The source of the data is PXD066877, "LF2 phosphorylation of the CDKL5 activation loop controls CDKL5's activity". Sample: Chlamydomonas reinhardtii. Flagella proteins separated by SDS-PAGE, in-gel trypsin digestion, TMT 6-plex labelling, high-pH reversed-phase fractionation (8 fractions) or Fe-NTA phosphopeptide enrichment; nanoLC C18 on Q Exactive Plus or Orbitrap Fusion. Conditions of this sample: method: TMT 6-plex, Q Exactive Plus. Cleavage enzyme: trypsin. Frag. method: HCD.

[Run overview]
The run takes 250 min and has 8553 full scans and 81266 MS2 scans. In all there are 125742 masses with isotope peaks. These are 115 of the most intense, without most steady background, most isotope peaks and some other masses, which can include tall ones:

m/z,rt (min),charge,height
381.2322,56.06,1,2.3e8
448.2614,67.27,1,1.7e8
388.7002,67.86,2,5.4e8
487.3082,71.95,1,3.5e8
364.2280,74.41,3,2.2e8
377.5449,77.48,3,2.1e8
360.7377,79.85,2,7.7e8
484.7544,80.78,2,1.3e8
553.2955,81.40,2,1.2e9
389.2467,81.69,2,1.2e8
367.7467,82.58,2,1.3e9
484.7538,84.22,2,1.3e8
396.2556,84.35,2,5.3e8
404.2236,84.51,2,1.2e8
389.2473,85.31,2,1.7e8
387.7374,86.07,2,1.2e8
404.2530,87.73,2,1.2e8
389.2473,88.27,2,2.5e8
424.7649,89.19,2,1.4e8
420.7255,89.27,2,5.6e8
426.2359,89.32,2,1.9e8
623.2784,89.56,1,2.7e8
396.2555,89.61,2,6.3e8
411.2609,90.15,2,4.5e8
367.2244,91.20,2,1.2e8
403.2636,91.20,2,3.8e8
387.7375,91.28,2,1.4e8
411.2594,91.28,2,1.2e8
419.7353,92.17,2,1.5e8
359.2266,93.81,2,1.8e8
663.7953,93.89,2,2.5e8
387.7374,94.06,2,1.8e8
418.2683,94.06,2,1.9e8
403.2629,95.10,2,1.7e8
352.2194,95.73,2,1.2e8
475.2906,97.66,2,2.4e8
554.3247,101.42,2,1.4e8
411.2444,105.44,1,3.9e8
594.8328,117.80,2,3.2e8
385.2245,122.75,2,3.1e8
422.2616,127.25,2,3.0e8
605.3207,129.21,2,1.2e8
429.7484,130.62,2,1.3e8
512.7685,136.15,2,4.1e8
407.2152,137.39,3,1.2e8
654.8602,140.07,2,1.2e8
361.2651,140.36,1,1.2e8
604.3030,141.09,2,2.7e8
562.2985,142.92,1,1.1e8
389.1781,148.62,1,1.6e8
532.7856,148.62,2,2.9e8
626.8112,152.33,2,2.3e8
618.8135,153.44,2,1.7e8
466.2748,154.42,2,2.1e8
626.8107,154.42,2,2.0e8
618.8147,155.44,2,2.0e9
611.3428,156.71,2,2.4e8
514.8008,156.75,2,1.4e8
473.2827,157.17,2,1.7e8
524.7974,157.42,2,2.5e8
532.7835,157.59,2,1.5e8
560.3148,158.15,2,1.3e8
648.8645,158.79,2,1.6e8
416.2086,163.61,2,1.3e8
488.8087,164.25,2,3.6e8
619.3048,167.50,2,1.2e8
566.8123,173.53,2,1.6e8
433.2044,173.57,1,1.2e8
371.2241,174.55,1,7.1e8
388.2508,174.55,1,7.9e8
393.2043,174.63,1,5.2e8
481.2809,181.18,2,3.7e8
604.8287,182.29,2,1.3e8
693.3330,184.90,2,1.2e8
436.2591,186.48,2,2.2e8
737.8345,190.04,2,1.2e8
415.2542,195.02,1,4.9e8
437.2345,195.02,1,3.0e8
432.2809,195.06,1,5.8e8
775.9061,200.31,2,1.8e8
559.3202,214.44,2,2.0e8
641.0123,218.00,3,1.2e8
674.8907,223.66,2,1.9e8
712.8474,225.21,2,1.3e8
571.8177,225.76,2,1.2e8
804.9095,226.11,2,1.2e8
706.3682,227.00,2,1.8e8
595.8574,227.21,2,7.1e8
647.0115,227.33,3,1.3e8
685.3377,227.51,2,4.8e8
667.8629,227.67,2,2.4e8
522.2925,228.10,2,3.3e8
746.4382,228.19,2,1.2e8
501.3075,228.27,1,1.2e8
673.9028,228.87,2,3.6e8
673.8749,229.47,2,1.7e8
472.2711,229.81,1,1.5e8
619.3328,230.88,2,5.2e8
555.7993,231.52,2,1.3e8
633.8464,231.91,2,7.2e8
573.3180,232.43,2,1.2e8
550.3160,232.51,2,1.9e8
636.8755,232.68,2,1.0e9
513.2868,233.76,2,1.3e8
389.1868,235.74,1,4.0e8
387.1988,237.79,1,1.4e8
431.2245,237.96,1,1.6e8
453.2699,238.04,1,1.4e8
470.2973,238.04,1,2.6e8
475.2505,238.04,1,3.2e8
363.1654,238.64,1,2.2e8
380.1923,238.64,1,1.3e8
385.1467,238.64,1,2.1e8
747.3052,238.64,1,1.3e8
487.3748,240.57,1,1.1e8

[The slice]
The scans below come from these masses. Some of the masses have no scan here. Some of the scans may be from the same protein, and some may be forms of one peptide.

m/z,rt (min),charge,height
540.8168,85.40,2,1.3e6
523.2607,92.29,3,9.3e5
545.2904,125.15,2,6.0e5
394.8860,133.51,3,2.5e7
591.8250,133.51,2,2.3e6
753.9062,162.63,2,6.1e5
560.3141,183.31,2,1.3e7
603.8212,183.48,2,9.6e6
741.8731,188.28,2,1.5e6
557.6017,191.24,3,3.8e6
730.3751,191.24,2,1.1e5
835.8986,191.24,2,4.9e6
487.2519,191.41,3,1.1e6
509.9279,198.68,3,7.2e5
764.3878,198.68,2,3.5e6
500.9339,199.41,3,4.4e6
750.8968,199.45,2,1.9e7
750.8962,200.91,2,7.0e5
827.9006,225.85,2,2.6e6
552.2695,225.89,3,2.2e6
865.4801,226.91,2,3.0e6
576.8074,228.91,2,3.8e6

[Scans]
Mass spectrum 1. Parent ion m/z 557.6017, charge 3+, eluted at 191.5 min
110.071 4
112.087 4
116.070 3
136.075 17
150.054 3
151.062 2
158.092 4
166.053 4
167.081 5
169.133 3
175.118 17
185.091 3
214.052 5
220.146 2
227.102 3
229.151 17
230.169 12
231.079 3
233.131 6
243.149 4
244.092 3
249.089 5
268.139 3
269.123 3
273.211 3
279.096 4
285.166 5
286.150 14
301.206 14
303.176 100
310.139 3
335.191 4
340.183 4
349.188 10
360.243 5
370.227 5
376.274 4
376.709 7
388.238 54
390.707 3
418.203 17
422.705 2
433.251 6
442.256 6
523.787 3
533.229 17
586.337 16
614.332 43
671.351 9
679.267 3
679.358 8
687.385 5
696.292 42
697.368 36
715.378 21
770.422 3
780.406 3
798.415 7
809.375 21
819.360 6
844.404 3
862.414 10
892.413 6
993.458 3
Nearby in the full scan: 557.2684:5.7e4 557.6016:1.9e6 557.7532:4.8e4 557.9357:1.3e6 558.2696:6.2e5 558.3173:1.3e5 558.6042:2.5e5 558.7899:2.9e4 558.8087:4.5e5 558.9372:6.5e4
Assignment: [TMT6plex]-ASPETM[Oxidation]IYDDQR
Certainty: secure, 99%
Could also be: none
Explained peaks:
imm R-NH3	112.087
imm Y	136.075
y1-NH3	158.092
SP-H2O internal	167.081
y1	175.118
SP internal	185.091
PE internal	227.102
whole tag	230.169
TM[Oxidation]-H2O internal	231.079
DQ internal	244.092
TM[Oxidation] internal	249.089
a1	273.211
YD internal	279.096
y2-H2O	285.166
y2-NH3	286.150
b1	301.206
y2	303.176
a2	360.243
b2-H2O	370.227
b2	388.238
y3	418.203
y4	533.229
a4	586.337
b4	614.332
y5-NH3	679.267
a5	687.385
y5	696.292
b5-H2O	697.368
b5	715.378
b6-CH4SO	798.415
y6	809.375
b6-H2O	844.404
b6	862.414
y7-CH4SO	892.413
y8-CH4SO	993.458

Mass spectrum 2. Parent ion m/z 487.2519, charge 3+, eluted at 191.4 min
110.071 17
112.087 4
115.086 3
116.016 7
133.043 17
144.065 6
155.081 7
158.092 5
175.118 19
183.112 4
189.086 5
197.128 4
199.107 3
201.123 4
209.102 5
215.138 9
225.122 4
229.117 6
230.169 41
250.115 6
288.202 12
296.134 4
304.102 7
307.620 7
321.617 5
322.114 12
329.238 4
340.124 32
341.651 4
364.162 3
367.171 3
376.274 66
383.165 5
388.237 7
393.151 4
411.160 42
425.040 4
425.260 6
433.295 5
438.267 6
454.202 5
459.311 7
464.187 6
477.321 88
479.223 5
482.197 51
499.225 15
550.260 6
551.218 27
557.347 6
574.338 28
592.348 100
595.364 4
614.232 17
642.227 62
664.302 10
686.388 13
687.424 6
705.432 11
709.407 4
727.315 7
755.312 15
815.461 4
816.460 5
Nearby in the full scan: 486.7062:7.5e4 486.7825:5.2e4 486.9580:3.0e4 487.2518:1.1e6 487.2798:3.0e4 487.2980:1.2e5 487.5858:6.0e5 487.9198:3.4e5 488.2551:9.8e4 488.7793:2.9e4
Assignment: DSHAAC[Carbamidomethyl]LLDTK[TMT6plex]
Certainty: secure, 99%
Could also be: none
Explained peaks:
imm H	110.071
imm C(cam)	133.043
LD-CO internal	201.123
HA internal	209.102
LD internal	229.117
whole tag	230.169
SHA internal	296.134
b6++	321.617
b3-H2O	322.114
b3	340.124
SHAA internal	367.171
y1	376.274
a4	383.165
b4-H2O	393.151
b4	411.160
a5	454.202
y2-H2O	459.311
b5-H2O	464.187
y2	477.321
b5	482.197
y3-H2O	574.338
y3	592.348
a6	614.232
b6	642.227
y4-H2O	687.424
y4	705.432
a7	727.315
b7	755.312

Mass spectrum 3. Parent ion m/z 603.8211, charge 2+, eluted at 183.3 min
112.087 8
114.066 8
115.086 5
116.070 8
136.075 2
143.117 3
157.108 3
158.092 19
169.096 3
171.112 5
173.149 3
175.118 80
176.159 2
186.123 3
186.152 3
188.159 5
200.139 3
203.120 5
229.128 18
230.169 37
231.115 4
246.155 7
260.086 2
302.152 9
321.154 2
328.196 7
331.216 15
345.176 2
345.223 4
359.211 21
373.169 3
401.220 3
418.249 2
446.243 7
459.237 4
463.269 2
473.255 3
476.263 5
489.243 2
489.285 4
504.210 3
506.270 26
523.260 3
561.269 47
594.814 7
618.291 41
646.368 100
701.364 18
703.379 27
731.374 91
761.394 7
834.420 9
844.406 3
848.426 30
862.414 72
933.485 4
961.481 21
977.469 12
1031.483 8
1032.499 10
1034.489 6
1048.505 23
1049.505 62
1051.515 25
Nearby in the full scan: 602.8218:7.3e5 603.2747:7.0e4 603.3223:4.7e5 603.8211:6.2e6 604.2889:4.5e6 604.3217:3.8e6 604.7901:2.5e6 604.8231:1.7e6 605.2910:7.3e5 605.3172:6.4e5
Assignment: [TMT6plex]-ESDGIMVAR
Certainty: secure, 99%
Could also be: none
Explained peaks:
imm R-NH3	112.087
GI-CO internal	143.117
y1-H2O	157.108
y1-NH3	158.092
GI internal	171.112
y1	175.118
MV-CO internal	203.120
y2-NH3	229.128
whole tag	230.169
MV internal	231.115
y2	246.155
SDG internal	260.086
GIM internal	302.152
y3-NH3	328.196
a1	331.216
y3	345.223
b1	359.211
SDGI internal	373.169
GIMV internal	401.220
a2	418.249
b2	446.243
y4-NH3	459.237
y4	476.263
b3	561.269
prec-H2O++	594.814
b4	618.291
y6	646.368
a5	703.379
b5	731.374
y7	761.394
a6	834.420
b6-H2O	844.406
y8	848.426
b6	862.414
a7	933.485
b7	961.481

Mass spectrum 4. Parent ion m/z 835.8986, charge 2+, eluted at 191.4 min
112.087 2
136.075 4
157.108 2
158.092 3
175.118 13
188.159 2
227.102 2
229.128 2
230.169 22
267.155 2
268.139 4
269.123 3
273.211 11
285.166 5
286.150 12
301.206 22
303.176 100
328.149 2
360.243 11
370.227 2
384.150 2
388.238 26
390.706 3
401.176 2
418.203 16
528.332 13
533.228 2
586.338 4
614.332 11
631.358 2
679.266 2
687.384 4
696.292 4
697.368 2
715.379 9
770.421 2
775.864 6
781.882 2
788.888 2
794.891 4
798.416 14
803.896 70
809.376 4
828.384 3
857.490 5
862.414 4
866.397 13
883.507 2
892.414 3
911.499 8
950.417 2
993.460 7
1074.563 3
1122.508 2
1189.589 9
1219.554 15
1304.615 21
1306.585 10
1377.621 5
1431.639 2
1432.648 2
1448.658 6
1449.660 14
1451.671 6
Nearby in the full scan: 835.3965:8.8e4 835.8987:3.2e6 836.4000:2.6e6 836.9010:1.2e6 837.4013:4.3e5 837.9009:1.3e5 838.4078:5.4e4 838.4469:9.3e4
The same neutral mass as scan 1, in a different charge state and at about the same time. The peaks in common include scan 1's b5, b6, y1, y2, y3, y4, y5 and y6.
Assignment: [TMT6plex]-ASPETM[Oxidation]IYDDQR
Certainty: secure, 99%
Could also be: none
Explained peaks:
imm R-NH3	112.087
imm Y	136.075
y1-H2O	157.108
y1-NH3	158.092
y1	175.118
PE internal	227.102
whole tag	230.169
a1	273.211
y2-H2O	285.166
y2-NH3	286.150
b1	301.206
y2	303.176
PET internal	328.149
a2	360.243
b2-H2O	370.227
b2	388.238
y3-NH3	401.176
y3	418.203
y4	533.228
a4	586.338
b4	614.332
y5-NH3	679.266
a5	687.384
y5	696.292
b5-H2O	697.368
b5	715.379
b6-CH4SO	798.416
prec-CH4SO++	803.896
y6	809.376
b6	862.414
y7-CH4SO	892.414
b7-CH4SO	911.499
y8-CH4SO	993.460
b8-CH4SO	1074.563
y9-CH4SO	1122.508
b9-CH4SO	1189.589
y10-CH4SO	1219.554
b10-CH4SO	1304.615
y11-CH4SO	1306.585

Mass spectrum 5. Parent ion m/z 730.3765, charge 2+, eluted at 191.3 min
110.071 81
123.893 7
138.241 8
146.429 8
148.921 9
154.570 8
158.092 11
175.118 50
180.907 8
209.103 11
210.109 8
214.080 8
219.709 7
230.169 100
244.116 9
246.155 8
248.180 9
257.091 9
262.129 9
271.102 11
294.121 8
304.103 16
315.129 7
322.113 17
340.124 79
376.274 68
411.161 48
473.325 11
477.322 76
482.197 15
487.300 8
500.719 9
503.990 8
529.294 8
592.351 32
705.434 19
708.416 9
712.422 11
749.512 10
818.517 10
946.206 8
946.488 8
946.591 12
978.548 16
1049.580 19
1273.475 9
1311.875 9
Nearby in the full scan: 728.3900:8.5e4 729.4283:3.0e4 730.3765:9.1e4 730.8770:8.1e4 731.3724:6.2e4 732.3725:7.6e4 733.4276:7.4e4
The same neutral mass as scan 2, at another charge and at about the same time. The peaks in common include that scan's b3, b4, b5, y1, y2, y3 and y4.
Assignment: DSHAAC[Carbamidomethyl]LLDTK[TMT6plex]
Certainty: secure, 99%
Could also be: none
Explained peaks:
imm H	110.071
HA internal	209.103
whole tag	230.169
b3-H2O	322.113
b3	340.124
y1	376.274
b4	411.161
y2	477.322
b5	482.197
y3	592.351
y4	705.434
y5	818.517
y6	978.548
y7	1049.580

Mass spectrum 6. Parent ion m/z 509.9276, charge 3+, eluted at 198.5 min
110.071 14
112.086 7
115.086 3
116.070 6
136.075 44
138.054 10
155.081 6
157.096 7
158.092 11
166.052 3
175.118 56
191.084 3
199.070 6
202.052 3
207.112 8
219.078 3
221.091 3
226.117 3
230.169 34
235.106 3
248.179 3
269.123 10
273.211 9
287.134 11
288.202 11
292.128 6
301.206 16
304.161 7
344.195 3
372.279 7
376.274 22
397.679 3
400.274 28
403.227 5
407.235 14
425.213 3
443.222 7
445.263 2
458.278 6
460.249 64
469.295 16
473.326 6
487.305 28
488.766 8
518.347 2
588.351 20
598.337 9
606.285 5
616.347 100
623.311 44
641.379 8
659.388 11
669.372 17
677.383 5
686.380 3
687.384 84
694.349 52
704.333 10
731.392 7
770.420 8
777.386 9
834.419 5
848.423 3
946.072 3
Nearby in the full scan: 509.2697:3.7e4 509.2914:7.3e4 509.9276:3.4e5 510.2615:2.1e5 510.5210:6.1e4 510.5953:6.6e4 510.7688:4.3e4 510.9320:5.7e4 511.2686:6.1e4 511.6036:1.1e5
Assignment: [TMT6plex]-AVSEAM[Oxidation]AYGVER
Certainty: secure, 99%
Could also be: none
Explained peaks:
imm R-NH3	112.086
imm Y	136.075
GV internal	157.096
y1-NH3	158.092
y1	175.118
AM[Oxidation]-CO internal	191.084
AY-CO internal	207.112
AM[Oxidation] internal	219.078
YG internal	221.091
whole tag	230.169
AY internal	235.106
a1	273.211
y2-NH3	287.134
AYG internal	292.128
b1	301.206
y2	304.161
a2	372.279
b2	400.274
y3	403.227
y4-NH3	443.222
y4	460.249
b3-H2O	469.295
b3	487.305
a4	588.351
b4-H2O	598.337
y5-NH3	606.285
b4	616.347
y5	623.311
a5	659.388
b5-H2O	669.372
b5	687.384
y6	694.349
b6-CH4SO	770.420
y7-CH4SO	777.386
b6	834.419
y8-CH4SO	848.423

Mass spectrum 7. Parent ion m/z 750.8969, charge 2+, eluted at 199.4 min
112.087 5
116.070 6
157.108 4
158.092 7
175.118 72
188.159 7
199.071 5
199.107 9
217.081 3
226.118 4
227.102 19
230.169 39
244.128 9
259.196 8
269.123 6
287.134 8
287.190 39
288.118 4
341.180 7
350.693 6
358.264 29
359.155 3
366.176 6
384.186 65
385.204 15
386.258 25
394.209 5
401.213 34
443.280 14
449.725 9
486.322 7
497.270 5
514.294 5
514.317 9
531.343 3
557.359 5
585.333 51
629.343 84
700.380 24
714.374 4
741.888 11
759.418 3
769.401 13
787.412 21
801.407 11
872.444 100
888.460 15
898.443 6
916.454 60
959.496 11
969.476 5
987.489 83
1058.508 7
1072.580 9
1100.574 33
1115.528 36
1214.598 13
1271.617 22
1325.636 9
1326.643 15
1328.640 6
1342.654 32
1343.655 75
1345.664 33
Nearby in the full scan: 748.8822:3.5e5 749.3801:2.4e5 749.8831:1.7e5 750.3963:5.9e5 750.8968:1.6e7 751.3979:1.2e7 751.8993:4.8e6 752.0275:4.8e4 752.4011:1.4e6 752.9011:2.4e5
Assignment: [TMT6plex]-GVGADASEALPER
Certainty: secure, 99%
Could also be: none
Explained peaks:
imm R-NH3	112.087
y1-H2O	157.108
y1-NH3	158.092
y1	175.118
SE-H2O internal	199.071
PE-CO internal	199.107
SE internal	217.081
PE internal	227.102
whole tag	230.169
a1	259.196
y2-NH3	287.134
b1	287.190
ASE internal	288.118
a2	358.264
ASEA internal	359.155
y3-NH3	384.186
b2	386.258
y3	401.213
b3	443.280
a4	486.322
y4-NH3	497.270
y4	514.294
b4	514.317
y5	585.333
b5	629.343
b6	700.380
y6	714.374
prec-H2O++	741.888
a7	759.418
b7-H2O	769.401
b7	787.412
y7	801.407
y8	872.444
a8	888.460
b8-H2O	898.443
b8	916.454
a9	959.496
b9-H2O	969.476
b9	987.489
y10	1058.508
a10	1072.580
b10	1100.574
y11	1115.528
y12	1214.598

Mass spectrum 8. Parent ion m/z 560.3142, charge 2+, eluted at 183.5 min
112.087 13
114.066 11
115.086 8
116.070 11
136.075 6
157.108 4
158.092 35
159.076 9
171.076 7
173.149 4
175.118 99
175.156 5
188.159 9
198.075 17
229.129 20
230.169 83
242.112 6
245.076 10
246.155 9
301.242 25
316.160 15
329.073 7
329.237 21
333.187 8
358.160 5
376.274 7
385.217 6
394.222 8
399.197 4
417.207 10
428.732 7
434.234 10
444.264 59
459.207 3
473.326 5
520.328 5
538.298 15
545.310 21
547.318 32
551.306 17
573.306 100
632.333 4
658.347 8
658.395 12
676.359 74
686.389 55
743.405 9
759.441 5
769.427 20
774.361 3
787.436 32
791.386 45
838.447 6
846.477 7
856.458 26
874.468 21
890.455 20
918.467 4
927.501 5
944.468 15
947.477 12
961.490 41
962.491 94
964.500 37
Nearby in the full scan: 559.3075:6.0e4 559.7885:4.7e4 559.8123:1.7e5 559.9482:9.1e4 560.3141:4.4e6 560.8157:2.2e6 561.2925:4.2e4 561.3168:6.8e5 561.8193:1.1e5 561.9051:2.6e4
Assignment: [TMT6plex]-VDEITSAR
Certainty: secure, 99%
Could also be: none
Explained peaks:
imm R-NH3	112.087
y1-H2O	157.108
y1-NH3	158.092
SA internal	159.076
y1	175.118
y2-NH3	229.129
whole tag	230.169
DE internal	245.076
y2	246.155
a1	301.242
y3-NH3	316.160
b1	329.237
y3	333.187
DEI internal	358.160
y4-NH3	417.207
y4	434.234
b2	444.264
DEIT internal	459.207
a3	545.310
y5	547.318
prec-H2O++	551.306
b3	573.306
y6-H2O	658.347
a4	658.395
y6	676.359
b4	686.389
a5	759.441
b5-H2O	769.427
y7-NH3	774.361
b5	787.436
y7	791.386
a6	846.477
b6-H2O	856.458
b6	874.468
b7-H2O	927.501

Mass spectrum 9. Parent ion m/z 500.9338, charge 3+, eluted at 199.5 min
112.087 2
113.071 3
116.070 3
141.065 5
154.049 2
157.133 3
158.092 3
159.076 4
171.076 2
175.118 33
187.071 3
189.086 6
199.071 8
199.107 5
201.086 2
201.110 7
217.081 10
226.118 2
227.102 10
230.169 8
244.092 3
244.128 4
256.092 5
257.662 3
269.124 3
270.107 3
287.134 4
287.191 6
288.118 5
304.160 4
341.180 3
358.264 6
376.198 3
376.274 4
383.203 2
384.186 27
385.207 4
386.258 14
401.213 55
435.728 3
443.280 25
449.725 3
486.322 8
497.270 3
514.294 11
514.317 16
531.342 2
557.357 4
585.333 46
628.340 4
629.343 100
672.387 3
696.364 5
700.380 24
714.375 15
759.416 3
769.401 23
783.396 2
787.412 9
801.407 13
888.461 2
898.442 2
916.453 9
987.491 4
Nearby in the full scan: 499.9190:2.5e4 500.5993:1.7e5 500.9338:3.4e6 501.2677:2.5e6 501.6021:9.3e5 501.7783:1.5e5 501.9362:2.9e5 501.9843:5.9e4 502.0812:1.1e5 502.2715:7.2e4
The same neutral mass as scan 7, in a different charge state and at about the same time. Recurring here: that scan's b8, b9, y1, y3, y4, y5, y6 and y7.
Assignment: [TMT6plex]-GVGADASEALPER
Certainty: secure, 99%
Could also be: none
Explained peaks:
imm R-NH3	112.087
AS-H2O internal	141.065
y1-NH3	158.092
AS internal	159.076
y1	175.118
AD internal	187.071
SE-CO internal	189.086
SE-H2O internal	199.071
PE-CO internal	199.107
EA internal	201.086
y3++	201.110
SE internal	217.081
PE internal	227.102
whole tag	230.169
GAD internal	244.092
ASE-H2O internal	270.107
y2-NH3	287.134
b1	287.191
ASE internal	288.118
y2	304.160
a2	358.264
y3-H2O	383.203
y3-NH3	384.186
b2	386.258
y3	401.213
b3	443.280
a4	486.322
y4-NH3	497.270
y4	514.294
b4	514.317
y5	585.333
b5	629.343
a6	672.387
y6-H2O	696.364
b6	700.380
y6	714.375
a7	759.416
b7-H2O	769.401
y7-H2O	783.396
b7	787.412
y7	801.407
a8	888.461
b8-H2O	898.442
b8	916.453
b9	987.491

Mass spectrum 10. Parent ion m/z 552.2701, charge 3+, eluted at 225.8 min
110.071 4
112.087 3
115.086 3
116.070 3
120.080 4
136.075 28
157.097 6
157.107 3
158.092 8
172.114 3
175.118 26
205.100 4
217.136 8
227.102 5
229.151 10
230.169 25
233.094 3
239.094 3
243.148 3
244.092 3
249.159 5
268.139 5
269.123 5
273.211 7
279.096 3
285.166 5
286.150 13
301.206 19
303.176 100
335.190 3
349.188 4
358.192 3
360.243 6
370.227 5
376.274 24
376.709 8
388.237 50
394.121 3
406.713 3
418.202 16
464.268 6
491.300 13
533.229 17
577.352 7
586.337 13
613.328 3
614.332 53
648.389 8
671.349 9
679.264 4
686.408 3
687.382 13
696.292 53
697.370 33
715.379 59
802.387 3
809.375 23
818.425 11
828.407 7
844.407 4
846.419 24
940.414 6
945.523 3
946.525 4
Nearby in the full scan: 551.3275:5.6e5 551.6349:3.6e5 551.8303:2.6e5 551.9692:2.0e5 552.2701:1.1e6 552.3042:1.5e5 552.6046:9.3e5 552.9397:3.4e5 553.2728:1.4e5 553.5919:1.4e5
Against scan 4, this peptide measures about 15.99 Da lighter. The peaks in common include scan 4's b4, b5, y1, y2, y3, y4, y5 and y6. Moved by the same mass: scan 4's b6 to 846.419.
Assignment: [TMT6plex]-ASPETMIYDDQR
Certainty: secure, 99%
Could also be: none
Explained peaks:
imm R-NH3	112.087
imm Y	136.075
y1-H2O	157.107
y1-NH3	158.092
y1	175.118
TM-CO internal	205.100
PE internal	227.102
whole tag	230.169
TM internal	233.094
DQ internal	244.092
a1	273.211
YD internal	279.096
y2-H2O	285.166
y2-NH3	286.150
b1	301.206
y2	303.176
a2	360.243
b2-H2O	370.227
b2	388.237
YDD internal	394.121
y3	418.202
y4	533.229
a4	586.337
b4	614.332
y5-NH3	679.264
a5	687.382
y5	696.292
b5-H2O	697.370
b5	715.379
y6	809.375
a6	818.425
b6-H2O	828.407
b6	846.419
y7	940.414

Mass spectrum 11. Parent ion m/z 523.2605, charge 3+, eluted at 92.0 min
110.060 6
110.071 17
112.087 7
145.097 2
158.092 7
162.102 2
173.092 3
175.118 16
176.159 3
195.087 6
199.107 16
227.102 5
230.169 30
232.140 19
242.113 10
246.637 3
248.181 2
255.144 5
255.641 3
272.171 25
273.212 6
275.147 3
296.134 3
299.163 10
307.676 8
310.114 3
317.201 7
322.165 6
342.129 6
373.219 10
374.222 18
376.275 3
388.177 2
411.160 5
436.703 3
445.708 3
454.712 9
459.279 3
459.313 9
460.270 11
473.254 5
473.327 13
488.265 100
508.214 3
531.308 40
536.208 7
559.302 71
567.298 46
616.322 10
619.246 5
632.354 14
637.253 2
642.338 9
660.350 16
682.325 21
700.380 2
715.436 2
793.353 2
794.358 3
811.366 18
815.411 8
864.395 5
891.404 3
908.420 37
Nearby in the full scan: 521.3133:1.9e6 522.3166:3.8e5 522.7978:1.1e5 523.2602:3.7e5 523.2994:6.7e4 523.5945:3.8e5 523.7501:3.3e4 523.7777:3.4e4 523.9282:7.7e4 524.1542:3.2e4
Assignment: [TMT6plex]-SGNATPEN[Deamidated]GHTPR
Certainty: secure, 99%
Could also be: none
Explained peaks:
imm H	110.071
imm R-NH3	112.087
AT-CO internal	145.097
y1-NH3	158.092
AT internal	173.092
y1	175.118
GH internal	195.087
TP internal	199.107
PE internal	227.102
whole tag	230.169
y4-H2O++	246.637
y2-NH3	255.144
y4++	255.641
y2	272.171
y5-H2O++	275.147
GHT internal	296.134
N[Deamidated]GH internal	310.114
b1	317.201
PEN[Deamidated] internal	342.129
y3	373.219
b2	374.222
N[Deamidated]GHT internal	411.160
y8-H2O++	445.708
y8++	454.712
a3	460.270
b3	488.265
a4	531.308
PEN[Deamidated]GH internal	536.208
b4	559.302
y5	567.298
a5	632.354
PEN[Deamidated]GHT internal	637.253
b5-H2O	642.338
b5	660.350
y6	682.325
y7-H2O	793.353
y7	811.366
y8	908.420

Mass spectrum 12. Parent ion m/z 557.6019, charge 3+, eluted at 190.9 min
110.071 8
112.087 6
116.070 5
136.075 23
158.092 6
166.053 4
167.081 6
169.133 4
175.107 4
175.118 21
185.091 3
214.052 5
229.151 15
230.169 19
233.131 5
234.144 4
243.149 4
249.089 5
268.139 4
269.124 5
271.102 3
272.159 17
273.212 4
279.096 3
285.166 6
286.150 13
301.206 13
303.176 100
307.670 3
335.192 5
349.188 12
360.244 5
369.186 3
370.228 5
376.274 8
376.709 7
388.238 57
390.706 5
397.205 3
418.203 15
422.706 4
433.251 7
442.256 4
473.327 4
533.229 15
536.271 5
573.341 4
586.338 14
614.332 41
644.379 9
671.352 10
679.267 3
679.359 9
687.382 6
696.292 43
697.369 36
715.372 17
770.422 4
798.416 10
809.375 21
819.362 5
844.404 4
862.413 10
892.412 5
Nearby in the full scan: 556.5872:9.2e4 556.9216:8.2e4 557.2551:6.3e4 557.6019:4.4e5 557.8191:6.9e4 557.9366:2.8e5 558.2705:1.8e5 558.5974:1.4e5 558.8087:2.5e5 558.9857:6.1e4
The same precursor as scan 1. Shared peaks include that scan's b4, b6, y1, y2, y3, y4, y5 and y6.
Assignment: [TMT6plex]-ASPETM[Oxidation]IYDDQR
Certainty: secure, 99%
Could also be: none
Explained peaks:
imm R-NH3	112.087
imm Y	136.075
y1-NH3	158.092
SP-H2O internal	167.081
y1	175.118
SP internal	185.091
whole tag	230.169
TM[Oxidation] internal	249.089
a1	273.212
YD internal	279.096
y2-H2O	285.166
y2-NH3	286.150
b1	301.206
y2	303.176
a2	360.244
b2-H2O	370.228
b2	388.238
y3	418.203
y4	533.229
a4	586.338
b4	614.332
y5-NH3	679.267
y5	696.292
b5-H2O	697.369
b6-CH4SO	798.416
y6	809.375
b6-H2O	844.404
b6	862.413
y7-CH4SO	892.412

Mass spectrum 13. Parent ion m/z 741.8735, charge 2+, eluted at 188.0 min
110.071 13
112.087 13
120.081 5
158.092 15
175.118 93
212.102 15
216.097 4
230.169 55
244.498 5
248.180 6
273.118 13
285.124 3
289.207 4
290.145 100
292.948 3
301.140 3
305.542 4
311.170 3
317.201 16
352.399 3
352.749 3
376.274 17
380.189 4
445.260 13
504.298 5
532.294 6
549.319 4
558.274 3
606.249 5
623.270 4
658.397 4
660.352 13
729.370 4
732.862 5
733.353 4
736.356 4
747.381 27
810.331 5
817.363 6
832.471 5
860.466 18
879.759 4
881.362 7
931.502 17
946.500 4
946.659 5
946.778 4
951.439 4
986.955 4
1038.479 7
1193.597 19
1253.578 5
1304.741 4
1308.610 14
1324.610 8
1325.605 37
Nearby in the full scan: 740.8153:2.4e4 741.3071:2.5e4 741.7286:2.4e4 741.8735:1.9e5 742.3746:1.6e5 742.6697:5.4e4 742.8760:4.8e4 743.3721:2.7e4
Assignment: [TMT6plex]-SQSQSLAFDDR
Certainty: secure, 99%
Could also be: none
Explained peaks:
imm R-NH3	112.087
imm F	120.081
y1-NH3	158.092
y1	175.118
QS internal	216.097
whole tag	230.169
y2-NH3	273.118
a1	289.207
y2	290.145
b1	317.201
b2	445.260
a3	504.298
b3	532.294
y5-NH3	606.249
y5	623.270
b4	660.352
b5-H2O	729.370
prec-H2O++	732.862
prec-NH3++	733.353
y6	736.356
b5	747.381
a6	832.471
b6	860.466
b7	931.502
y9	1038.479
b9	1193.597

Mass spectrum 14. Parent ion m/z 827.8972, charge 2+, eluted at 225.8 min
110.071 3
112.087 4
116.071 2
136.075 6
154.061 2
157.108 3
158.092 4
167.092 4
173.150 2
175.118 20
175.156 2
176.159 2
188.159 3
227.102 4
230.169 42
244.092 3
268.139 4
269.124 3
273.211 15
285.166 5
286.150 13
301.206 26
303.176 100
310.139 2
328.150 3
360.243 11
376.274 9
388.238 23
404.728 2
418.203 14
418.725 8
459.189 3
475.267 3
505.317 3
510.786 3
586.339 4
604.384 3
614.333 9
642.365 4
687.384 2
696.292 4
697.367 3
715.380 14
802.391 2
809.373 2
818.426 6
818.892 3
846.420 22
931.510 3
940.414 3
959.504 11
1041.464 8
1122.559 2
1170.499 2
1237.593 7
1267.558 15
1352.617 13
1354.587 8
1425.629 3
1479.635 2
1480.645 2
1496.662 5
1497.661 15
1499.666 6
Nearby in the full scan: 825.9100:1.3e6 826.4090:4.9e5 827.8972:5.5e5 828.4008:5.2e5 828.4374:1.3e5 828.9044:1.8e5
Same neutral mass as scan 10, in a different charge state and at about the same time. The peaks in common include scan 10's b5, b6, y1, y2, y3, y5, y6 and y7.
Assignment: [TMT6plex]-ASPETMIYDDQR
Certainty: secure, 99%
Could also be: none
Explained peaks:
imm R-NH3	112.087
imm Y	136.075
y1-H2O	157.108
y1-NH3	158.092
y1	175.118
PE internal	227.102
whole tag	230.169
DQ internal	244.092
a1	273.211
y2-H2O	285.166
y2-NH3	286.150
b1	301.206
y2	303.176
PET-H2O internal	310.139
PET internal	328.150
a2	360.243
b2	388.238
y3	418.203
PETM internal	459.189
a4	586.339
b4	614.333
a5	687.384
y5	696.292
b5-H2O	697.367
b5	715.380
y6	809.373
a6	818.426
prec-H2O++	818.892
b6	846.420
a7	931.510
y7	940.414
b7	959.504
y8	1041.464
b8	1122.559
y9	1170.499
b9	1237.593
y10	1267.558
b10	1352.617
y11	1354.587

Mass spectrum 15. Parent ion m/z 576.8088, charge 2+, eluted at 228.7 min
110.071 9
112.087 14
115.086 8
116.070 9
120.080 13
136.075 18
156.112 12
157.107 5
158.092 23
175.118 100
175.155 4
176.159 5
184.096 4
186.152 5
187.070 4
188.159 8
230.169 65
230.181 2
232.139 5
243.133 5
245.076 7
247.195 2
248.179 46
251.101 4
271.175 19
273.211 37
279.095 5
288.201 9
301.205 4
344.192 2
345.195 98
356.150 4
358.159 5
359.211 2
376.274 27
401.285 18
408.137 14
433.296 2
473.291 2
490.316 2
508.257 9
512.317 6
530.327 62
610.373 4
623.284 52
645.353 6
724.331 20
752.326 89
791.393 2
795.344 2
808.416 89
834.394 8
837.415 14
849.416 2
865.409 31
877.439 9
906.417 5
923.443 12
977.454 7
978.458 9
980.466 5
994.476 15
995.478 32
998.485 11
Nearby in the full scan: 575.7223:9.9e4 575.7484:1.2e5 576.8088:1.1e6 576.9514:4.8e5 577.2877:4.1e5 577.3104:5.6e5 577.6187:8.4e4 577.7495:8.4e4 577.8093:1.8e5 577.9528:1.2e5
Assignment: [TMT6plex]-N[Deamidated]YDEILR
Certainty: secure, 99%
Could also be: none
Explained peaks:
imm R-NH3	112.087
imm Y	136.075
y1-H2O	157.107
y1-NH3	158.092
y1	175.118
whole tag	230.169
EI internal	243.133
DE internal	245.076
YD-CO internal	251.101
y2-NH3	271.175
YD internal	279.095
y2	288.201
b1	345.195
DEI internal	358.159
y3	401.285
YDE internal	408.137
b2	508.257
y4-H2O	512.317
y4	530.327
b3	623.284
y5	645.353
a4	724.331
b4	752.326
y6-NH3	791.393
y6	808.416
a5	837.415
b5	865.409

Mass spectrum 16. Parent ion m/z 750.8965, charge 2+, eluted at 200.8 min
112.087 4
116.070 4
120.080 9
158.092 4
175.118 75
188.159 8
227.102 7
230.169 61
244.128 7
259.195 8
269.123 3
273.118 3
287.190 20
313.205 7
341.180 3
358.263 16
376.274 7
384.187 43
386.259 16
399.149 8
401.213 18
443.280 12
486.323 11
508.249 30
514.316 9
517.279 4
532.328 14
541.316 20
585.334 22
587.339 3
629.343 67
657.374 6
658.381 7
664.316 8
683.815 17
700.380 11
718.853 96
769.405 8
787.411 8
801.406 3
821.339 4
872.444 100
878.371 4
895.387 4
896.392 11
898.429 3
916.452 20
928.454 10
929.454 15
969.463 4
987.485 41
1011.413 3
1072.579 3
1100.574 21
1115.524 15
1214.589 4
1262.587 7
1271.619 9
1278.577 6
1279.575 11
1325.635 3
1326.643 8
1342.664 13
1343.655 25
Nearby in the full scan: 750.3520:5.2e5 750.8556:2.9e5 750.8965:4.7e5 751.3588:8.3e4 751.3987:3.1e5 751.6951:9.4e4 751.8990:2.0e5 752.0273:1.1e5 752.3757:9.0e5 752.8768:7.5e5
Same precursor as scan 7. The peaks in common include that scan's b10, y1, y3, y5, y7, y8, y11 and y12.
Assignment: [TMT6plex]-GVGADASEALPER
Certainty: secure, 99%
Could also be: none
Explained peaks:
imm R-NH3	112.087
y1-NH3	158.092
y1	175.118
PE internal	227.102
whole tag	230.169
a1	259.195
b1	287.190
a2	358.263
y3-NH3	384.187
b2	386.259
y3	401.213
b3	443.280
a4	486.323
b4	514.316
y5	585.334
b5	629.343
b6	700.380
b7-H2O	769.405
b7	787.411
y7	801.406
y8	872.444
b8	916.452
y9-H2O	969.463
b9	987.485
a10	1072.579
b10	1100.574
y11	1115.524
y12	1214.589

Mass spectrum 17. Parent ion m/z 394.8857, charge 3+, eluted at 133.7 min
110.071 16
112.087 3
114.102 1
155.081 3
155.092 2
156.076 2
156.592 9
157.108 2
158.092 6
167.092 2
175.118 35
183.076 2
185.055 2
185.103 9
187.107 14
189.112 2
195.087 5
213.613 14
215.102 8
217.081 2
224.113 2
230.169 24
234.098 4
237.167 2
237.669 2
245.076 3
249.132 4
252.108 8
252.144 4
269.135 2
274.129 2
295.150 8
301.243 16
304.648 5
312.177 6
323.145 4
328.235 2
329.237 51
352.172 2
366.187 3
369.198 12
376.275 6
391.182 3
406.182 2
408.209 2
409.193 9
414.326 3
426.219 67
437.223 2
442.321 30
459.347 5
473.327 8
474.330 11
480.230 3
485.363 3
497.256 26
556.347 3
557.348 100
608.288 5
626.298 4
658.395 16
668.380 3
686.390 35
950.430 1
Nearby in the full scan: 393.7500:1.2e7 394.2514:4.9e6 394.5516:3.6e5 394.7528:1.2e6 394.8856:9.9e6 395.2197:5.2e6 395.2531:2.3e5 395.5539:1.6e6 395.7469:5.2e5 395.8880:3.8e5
Assignment: [TMT6plex]-VLDEAGGHR
Certainty: secure, 99%
Could also be: none
Explained peaks:
imm H	110.071
imm R-NH3	112.087
y2++	156.592
y1-H2O	157.108
y1-NH3	158.092
GH-CO internal	167.092
y1	175.118
y3++	185.103
GH internal	195.087
y4++	213.613
DE-CO internal	217.081
whole tag	230.169
DE internal	245.076
y5++	249.132
GGH internal	252.108
y2-NH3	295.150
a1	301.243
y6-H2O++	304.648
y2	312.177
AGGH internal	323.145
b1	329.237
y3-NH3	352.172
y3	369.198
y4-H2O	408.209
y4-NH3	409.193
a2	414.326
y4	426.219
b2	442.321
y5-NH3	480.230
y5	497.256
b3	557.348
y6-H2O	608.288
y6	626.298
a4	658.395
b4-H2O	668.380
b4	686.390

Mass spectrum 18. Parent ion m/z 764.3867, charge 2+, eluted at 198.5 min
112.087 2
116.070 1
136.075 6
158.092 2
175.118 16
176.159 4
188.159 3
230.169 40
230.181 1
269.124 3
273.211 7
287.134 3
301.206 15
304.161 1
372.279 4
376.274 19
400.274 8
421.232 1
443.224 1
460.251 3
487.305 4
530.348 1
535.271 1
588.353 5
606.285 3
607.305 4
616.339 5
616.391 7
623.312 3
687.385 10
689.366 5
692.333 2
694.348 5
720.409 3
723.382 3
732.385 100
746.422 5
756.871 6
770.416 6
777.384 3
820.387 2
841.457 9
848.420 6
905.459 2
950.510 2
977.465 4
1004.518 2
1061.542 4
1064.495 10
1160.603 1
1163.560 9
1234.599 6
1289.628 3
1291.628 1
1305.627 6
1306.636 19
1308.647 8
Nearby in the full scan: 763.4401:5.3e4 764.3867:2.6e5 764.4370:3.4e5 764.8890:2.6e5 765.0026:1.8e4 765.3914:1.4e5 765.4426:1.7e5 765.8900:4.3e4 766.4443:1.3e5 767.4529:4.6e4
Same neutral mass as scan 6, at another charge and at about the same time. Recurring here: that scan's b2, b3, b5, y1, y2, y4, y5 and y6.
Assignment: [TMT6plex]-AVSEAM[Oxidation]AYGVER
Certainty: secure, 99%
Could also be: none
Explained peaks:
imm R-NH3	112.087
imm Y	136.075
y1-NH3	158.092
y1	175.118
whole tag	230.169
a1	273.211
y2-NH3	287.134
b1	301.206
y2	304.161
a2	372.279
b2	400.274
y4-NH3	443.224
y4	460.251
b3	487.305
y5-NH3	606.285
y5	623.312
b5	687.385
y6	694.348
prec-CH4SO++	732.385
b6-CH4SO	770.416
y7-CH4SO	777.384
b7-CH4SO	841.457
y8-CH4SO	848.420
b7	905.459
y9-CH4SO	977.465
b8-CH4SO	1004.518
b9-CH4SO	1061.542
y10-CH4SO	1064.495
b10-CH4SO	1160.603
y11-CH4SO	1163.560

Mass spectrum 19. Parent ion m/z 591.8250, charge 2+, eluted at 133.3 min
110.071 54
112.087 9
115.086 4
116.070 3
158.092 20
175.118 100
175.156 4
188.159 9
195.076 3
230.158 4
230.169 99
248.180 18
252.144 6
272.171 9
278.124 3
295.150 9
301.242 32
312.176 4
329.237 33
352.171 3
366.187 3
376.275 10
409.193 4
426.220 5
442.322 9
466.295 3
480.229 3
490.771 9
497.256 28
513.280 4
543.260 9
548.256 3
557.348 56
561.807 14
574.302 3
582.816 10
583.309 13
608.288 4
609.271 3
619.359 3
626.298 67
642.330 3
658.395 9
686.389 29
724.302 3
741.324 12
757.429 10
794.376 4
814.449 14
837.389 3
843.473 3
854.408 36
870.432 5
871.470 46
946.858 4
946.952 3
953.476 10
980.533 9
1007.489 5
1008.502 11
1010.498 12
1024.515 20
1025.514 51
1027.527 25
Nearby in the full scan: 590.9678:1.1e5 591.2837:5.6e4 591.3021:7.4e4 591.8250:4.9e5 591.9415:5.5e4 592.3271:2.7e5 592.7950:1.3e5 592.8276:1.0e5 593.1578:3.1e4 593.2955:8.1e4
Same neutral mass as scan 17, in a different charge state and at about the same time. Recurring here: that scan's b2, b3, b4, y1, y2, y4, y5 and y6.
Assignment: [TMT6plex]-VLDEAGGHR
Certainty: secure, 99%
Could also be: none
Explained peaks:
imm H	110.071
imm R-NH3	112.087
y1-NH3	158.092
y1	175.118
whole tag	230.169
y2-NH3	295.150
a1	301.242
y2	312.176
b1	329.237
y3-NH3	352.171
y4-NH3	409.193
y4	426.220
b2	442.322
y5-NH3	480.229
y5	497.256
b3	557.348
prec-H2O++	582.816
prec-NH3++	583.309
y6-H2O	608.288
y6-NH3	609.271
y6	626.298
a4	658.395
b4	686.389
y7-NH3	724.302
y7	741.324
b5	757.429
b6	814.449
y8-NH3	837.389
a7	843.473
y8	854.408
b7	871.470

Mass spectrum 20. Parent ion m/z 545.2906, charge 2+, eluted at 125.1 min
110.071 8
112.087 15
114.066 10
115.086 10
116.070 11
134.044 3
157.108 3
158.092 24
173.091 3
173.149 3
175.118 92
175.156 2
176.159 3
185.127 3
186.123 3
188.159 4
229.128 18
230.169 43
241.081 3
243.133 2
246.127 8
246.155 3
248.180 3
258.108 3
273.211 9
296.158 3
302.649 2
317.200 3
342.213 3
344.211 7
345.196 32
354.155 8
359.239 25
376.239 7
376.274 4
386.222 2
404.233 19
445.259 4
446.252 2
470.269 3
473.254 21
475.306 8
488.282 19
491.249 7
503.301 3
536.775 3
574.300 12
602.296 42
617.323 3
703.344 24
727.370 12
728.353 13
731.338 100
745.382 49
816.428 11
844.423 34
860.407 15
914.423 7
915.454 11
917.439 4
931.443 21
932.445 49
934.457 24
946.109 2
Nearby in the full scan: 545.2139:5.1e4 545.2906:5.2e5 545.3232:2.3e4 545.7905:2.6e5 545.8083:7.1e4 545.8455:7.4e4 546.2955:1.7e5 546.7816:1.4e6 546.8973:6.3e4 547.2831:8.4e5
Assignment: [TMT6plex]-DQEELAR
Certainty: secure, 99%
Could also be: none
Explained peaks:
imm R-NH3	112.087
y1-H2O	157.108
y1-NH3	158.092
y1	175.118
LA internal	185.127
y2-NH3	229.128
whole tag	230.169
EL internal	243.133
y2	246.155
QE internal	258.108
a1	317.200
y3-NH3	342.213
b1	345.196
y3	359.239
a2	445.259
y4-H2O	470.269
b2	473.254
y4	488.282
prec-NH3++	536.775
a3	574.300
b3	602.296
y5	617.323
a4	703.344
y6-H2O	727.370
y6-NH3	728.353
b4	731.338
y6	745.382
a5	816.428
b5	844.423
b6	915.454

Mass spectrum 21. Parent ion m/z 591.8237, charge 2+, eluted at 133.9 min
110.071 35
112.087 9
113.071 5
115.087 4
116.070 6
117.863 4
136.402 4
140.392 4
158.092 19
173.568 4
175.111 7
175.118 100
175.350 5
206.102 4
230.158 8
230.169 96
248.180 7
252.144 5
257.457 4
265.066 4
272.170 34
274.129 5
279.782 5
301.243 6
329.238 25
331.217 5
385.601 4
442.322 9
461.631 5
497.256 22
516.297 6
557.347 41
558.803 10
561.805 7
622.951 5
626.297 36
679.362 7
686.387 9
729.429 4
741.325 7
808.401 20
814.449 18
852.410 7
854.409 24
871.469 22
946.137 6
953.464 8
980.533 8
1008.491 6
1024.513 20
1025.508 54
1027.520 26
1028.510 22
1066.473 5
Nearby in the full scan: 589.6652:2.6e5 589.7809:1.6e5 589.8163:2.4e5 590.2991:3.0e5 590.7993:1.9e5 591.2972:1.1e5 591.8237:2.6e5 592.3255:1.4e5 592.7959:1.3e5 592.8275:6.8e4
Same neutral mass as scan 17, at another charge and at about the same time. Shared peaks include that scan's b1, b2, b3, b4, y1, y5 and y6.
Assignment: [TMT6plex]-VLDEAGGHR
Certainty: secure, 99%
Could also be: none
Explained peaks:
imm H	110.071
imm R-NH3	112.087
y1-NH3	158.092
y1	175.118
whole tag	230.169
a1	301.243
b1	329.238
b2	442.322
y5	497.256
b3	557.347
y6	626.297
b4	686.387
y7	741.325
b6	814.449
y8	854.409
b7	871.469

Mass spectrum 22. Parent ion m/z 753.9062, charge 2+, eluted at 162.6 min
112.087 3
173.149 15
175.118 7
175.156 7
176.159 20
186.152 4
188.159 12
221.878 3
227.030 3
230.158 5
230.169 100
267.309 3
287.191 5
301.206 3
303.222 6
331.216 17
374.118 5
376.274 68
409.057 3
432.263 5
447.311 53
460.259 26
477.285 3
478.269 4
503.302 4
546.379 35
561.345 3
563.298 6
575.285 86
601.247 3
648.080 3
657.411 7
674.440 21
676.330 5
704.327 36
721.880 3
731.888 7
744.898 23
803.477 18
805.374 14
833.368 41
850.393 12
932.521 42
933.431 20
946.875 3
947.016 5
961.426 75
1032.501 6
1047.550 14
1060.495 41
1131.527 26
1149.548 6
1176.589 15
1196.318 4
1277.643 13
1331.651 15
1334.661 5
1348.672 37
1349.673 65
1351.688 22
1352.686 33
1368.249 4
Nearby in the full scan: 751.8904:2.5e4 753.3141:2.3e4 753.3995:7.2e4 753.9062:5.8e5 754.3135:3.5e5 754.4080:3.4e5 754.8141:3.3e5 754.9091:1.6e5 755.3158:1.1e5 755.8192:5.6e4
Assignment: [TMT6plex]-TEDEEQVAK[TMT6plex]
Certainty: secure, 99%
Could also be: none
Explained peaks:
whole tag	230.169
a1	303.222
b1	331.216
EDE internal	374.118
y1	376.274
a2	432.263
y2	447.311
b2	460.259
y3	546.379
b3	575.285
y4-NH3	657.411
y4	674.440
a4	676.330
b4	704.327
prec-H2O++	744.898
y5	803.477
a5	805.374
b5	833.368
y6	932.521
a6	933.431
b6	961.426
a7	1032.501
y7	1047.550
b7	1060.495
b8	1131.527
y8	1176.589

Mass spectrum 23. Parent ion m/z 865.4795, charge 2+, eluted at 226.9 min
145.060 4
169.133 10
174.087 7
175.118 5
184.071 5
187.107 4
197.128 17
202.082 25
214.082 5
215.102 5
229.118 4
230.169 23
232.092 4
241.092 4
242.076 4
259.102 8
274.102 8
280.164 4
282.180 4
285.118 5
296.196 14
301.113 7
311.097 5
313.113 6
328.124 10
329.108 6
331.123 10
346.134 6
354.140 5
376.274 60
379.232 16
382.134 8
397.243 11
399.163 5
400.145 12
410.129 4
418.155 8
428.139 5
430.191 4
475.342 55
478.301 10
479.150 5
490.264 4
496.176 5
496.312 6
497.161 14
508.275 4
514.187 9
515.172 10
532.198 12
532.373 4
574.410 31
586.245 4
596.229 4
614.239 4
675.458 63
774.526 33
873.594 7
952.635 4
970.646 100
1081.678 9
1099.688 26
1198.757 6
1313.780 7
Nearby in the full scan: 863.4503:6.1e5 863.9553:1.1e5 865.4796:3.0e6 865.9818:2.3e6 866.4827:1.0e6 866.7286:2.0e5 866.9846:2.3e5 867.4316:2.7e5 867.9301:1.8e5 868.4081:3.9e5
Assignment: NSGSADVEPVVTVVK[TMT6plex]
Certainty: secure, 99%
Could also be: none
Explained peaks:
SG internal	145.060
PV-CO internal	169.133
a2	174.087
b2-H2O	184.071
DV-CO internal	187.107
PV internal	197.128
b2	202.082
SGS-H2O internal	214.082
DV internal	215.102
VE internal	229.118
whole tag	230.169
SGS internal	232.092
b3-H2O	241.092
b3-NH3	242.076
b3	259.102
SAD internal	274.102
PVV internal	296.196
b4-H2O	328.124
b4-NH3	329.108
GSAD internal	331.123
b4	346.134
y1	376.274
PVVT internal	397.243
b5-H2O	399.163
b5-NH3	400.145
y2	475.342
PVVTV internal	496.312
b6-H2O	514.187
b6-NH3	515.172
b6	532.198
y3	574.410
b7-NH3	614.239
y4	675.458
y5	774.526
y6	873.594
y7-H2O	952.635
y7	970.646
y8-H2O	1081.678
y8	1099.688
y9	1198.757
y10	1313.780

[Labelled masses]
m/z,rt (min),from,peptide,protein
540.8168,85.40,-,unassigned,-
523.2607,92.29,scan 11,[TMT6plex]-SGNATPEN[Deamidated]GHTPR,Pyruvate kinase (A0A2K3DST4)
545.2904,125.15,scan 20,[TMT6plex]-DQEELAR,Pyruvate kinase (A0A2K3DST4)
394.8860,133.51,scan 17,[TMT6plex]-VLDEAGGHR,Pyruvate kinase (A0A2K3DST4)
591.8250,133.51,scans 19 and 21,[TMT6plex]-VLDEAGGHR,Pyruvate kinase (A0A2K3DST4)
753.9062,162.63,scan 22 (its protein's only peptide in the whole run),[TMT6plex]-TEDEEQVAK[TMT6plex],Ubiquitin carboxyl-terminal hydrolase (A0A2K3DYK1) (rests on one peptide)
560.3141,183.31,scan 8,[TMT6plex]-VDEITSAR,Pyruvate kinase (A0A2K3DST4)
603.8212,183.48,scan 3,[TMT6plex]-ESDGIMVAR,Pyruvate kinase (A0A2K3DST4)
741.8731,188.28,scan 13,[TMT6plex]-SQSQSLAFDDR,Pyruvate kinase (A0A2K3DST4)
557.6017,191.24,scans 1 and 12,[TMT6plex]-ASPETM[Oxidation]IYDDQR,Pyruvate kinase (A0A2K3DST4)
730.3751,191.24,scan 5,DSHAAC[Carbamidomethyl]LLDTK[TMT6plex],Pyruvate kinase (A0A2K3DST4)
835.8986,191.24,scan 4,[TMT6plex]-ASPETM[Oxidation]IYDDQR,Pyruvate kinase (A0A2K3DST4)
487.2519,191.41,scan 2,DSHAAC[Carbamidomethyl]LLDTK[TMT6plex],Pyruvate kinase (A0A2K3DST4)
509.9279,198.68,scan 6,[TMT6plex]-AVSEAM[Oxidation]AYGVER,Pyruvate kinase (A0A2K3DST4)
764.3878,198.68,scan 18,[TMT6plex]-AVSEAM[Oxidation]AYGVER,Pyruvate kinase (A0A2K3DST4)
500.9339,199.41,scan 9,[TMT6plex]-GVGADASEALPER,Pyruvate kinase (A0A2K3DST4)
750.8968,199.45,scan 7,[TMT6plex]-GVGADASEALPER,Pyruvate kinase (A0A2K3DST4)
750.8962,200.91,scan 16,[TMT6plex]-GVGADASEALPER,Pyruvate kinase (A0A2K3DST4)
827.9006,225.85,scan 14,[TMT6plex]-ASPETMIYDDQR,Pyruvate kinase (A0A2K3DST4)
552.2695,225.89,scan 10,[TMT6plex]-ASPETMIYDDQR,Pyruvate kinase (A0A2K3DST4)
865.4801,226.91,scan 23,NSGSADVEPVVTVVK[TMT6plex],Pyruvate kinase (A0A2K3DST4)
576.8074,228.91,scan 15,[TMT6plex]-N[Deamidated]YDEILR,Pyruvate kinase (A0A2K3DST4)

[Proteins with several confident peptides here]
- Scans 1, 2, 3, 4, 5, 6, 7, 8, 9, 10, 11, 12, 13, 14, 15, 16, 17, 18, 19, 20, 21 and 23: 12 peptides of Pyruvate kinase (CHLRE_05g234700v5, A0A2K3DST4). These scans cover residues 32-44, 68-78, 152-158, 300-307, 398-413, 653-667, 945-953, 1204-1215, 1321-1331, 1712-1723 and 1743-1755 of its 2306 residues.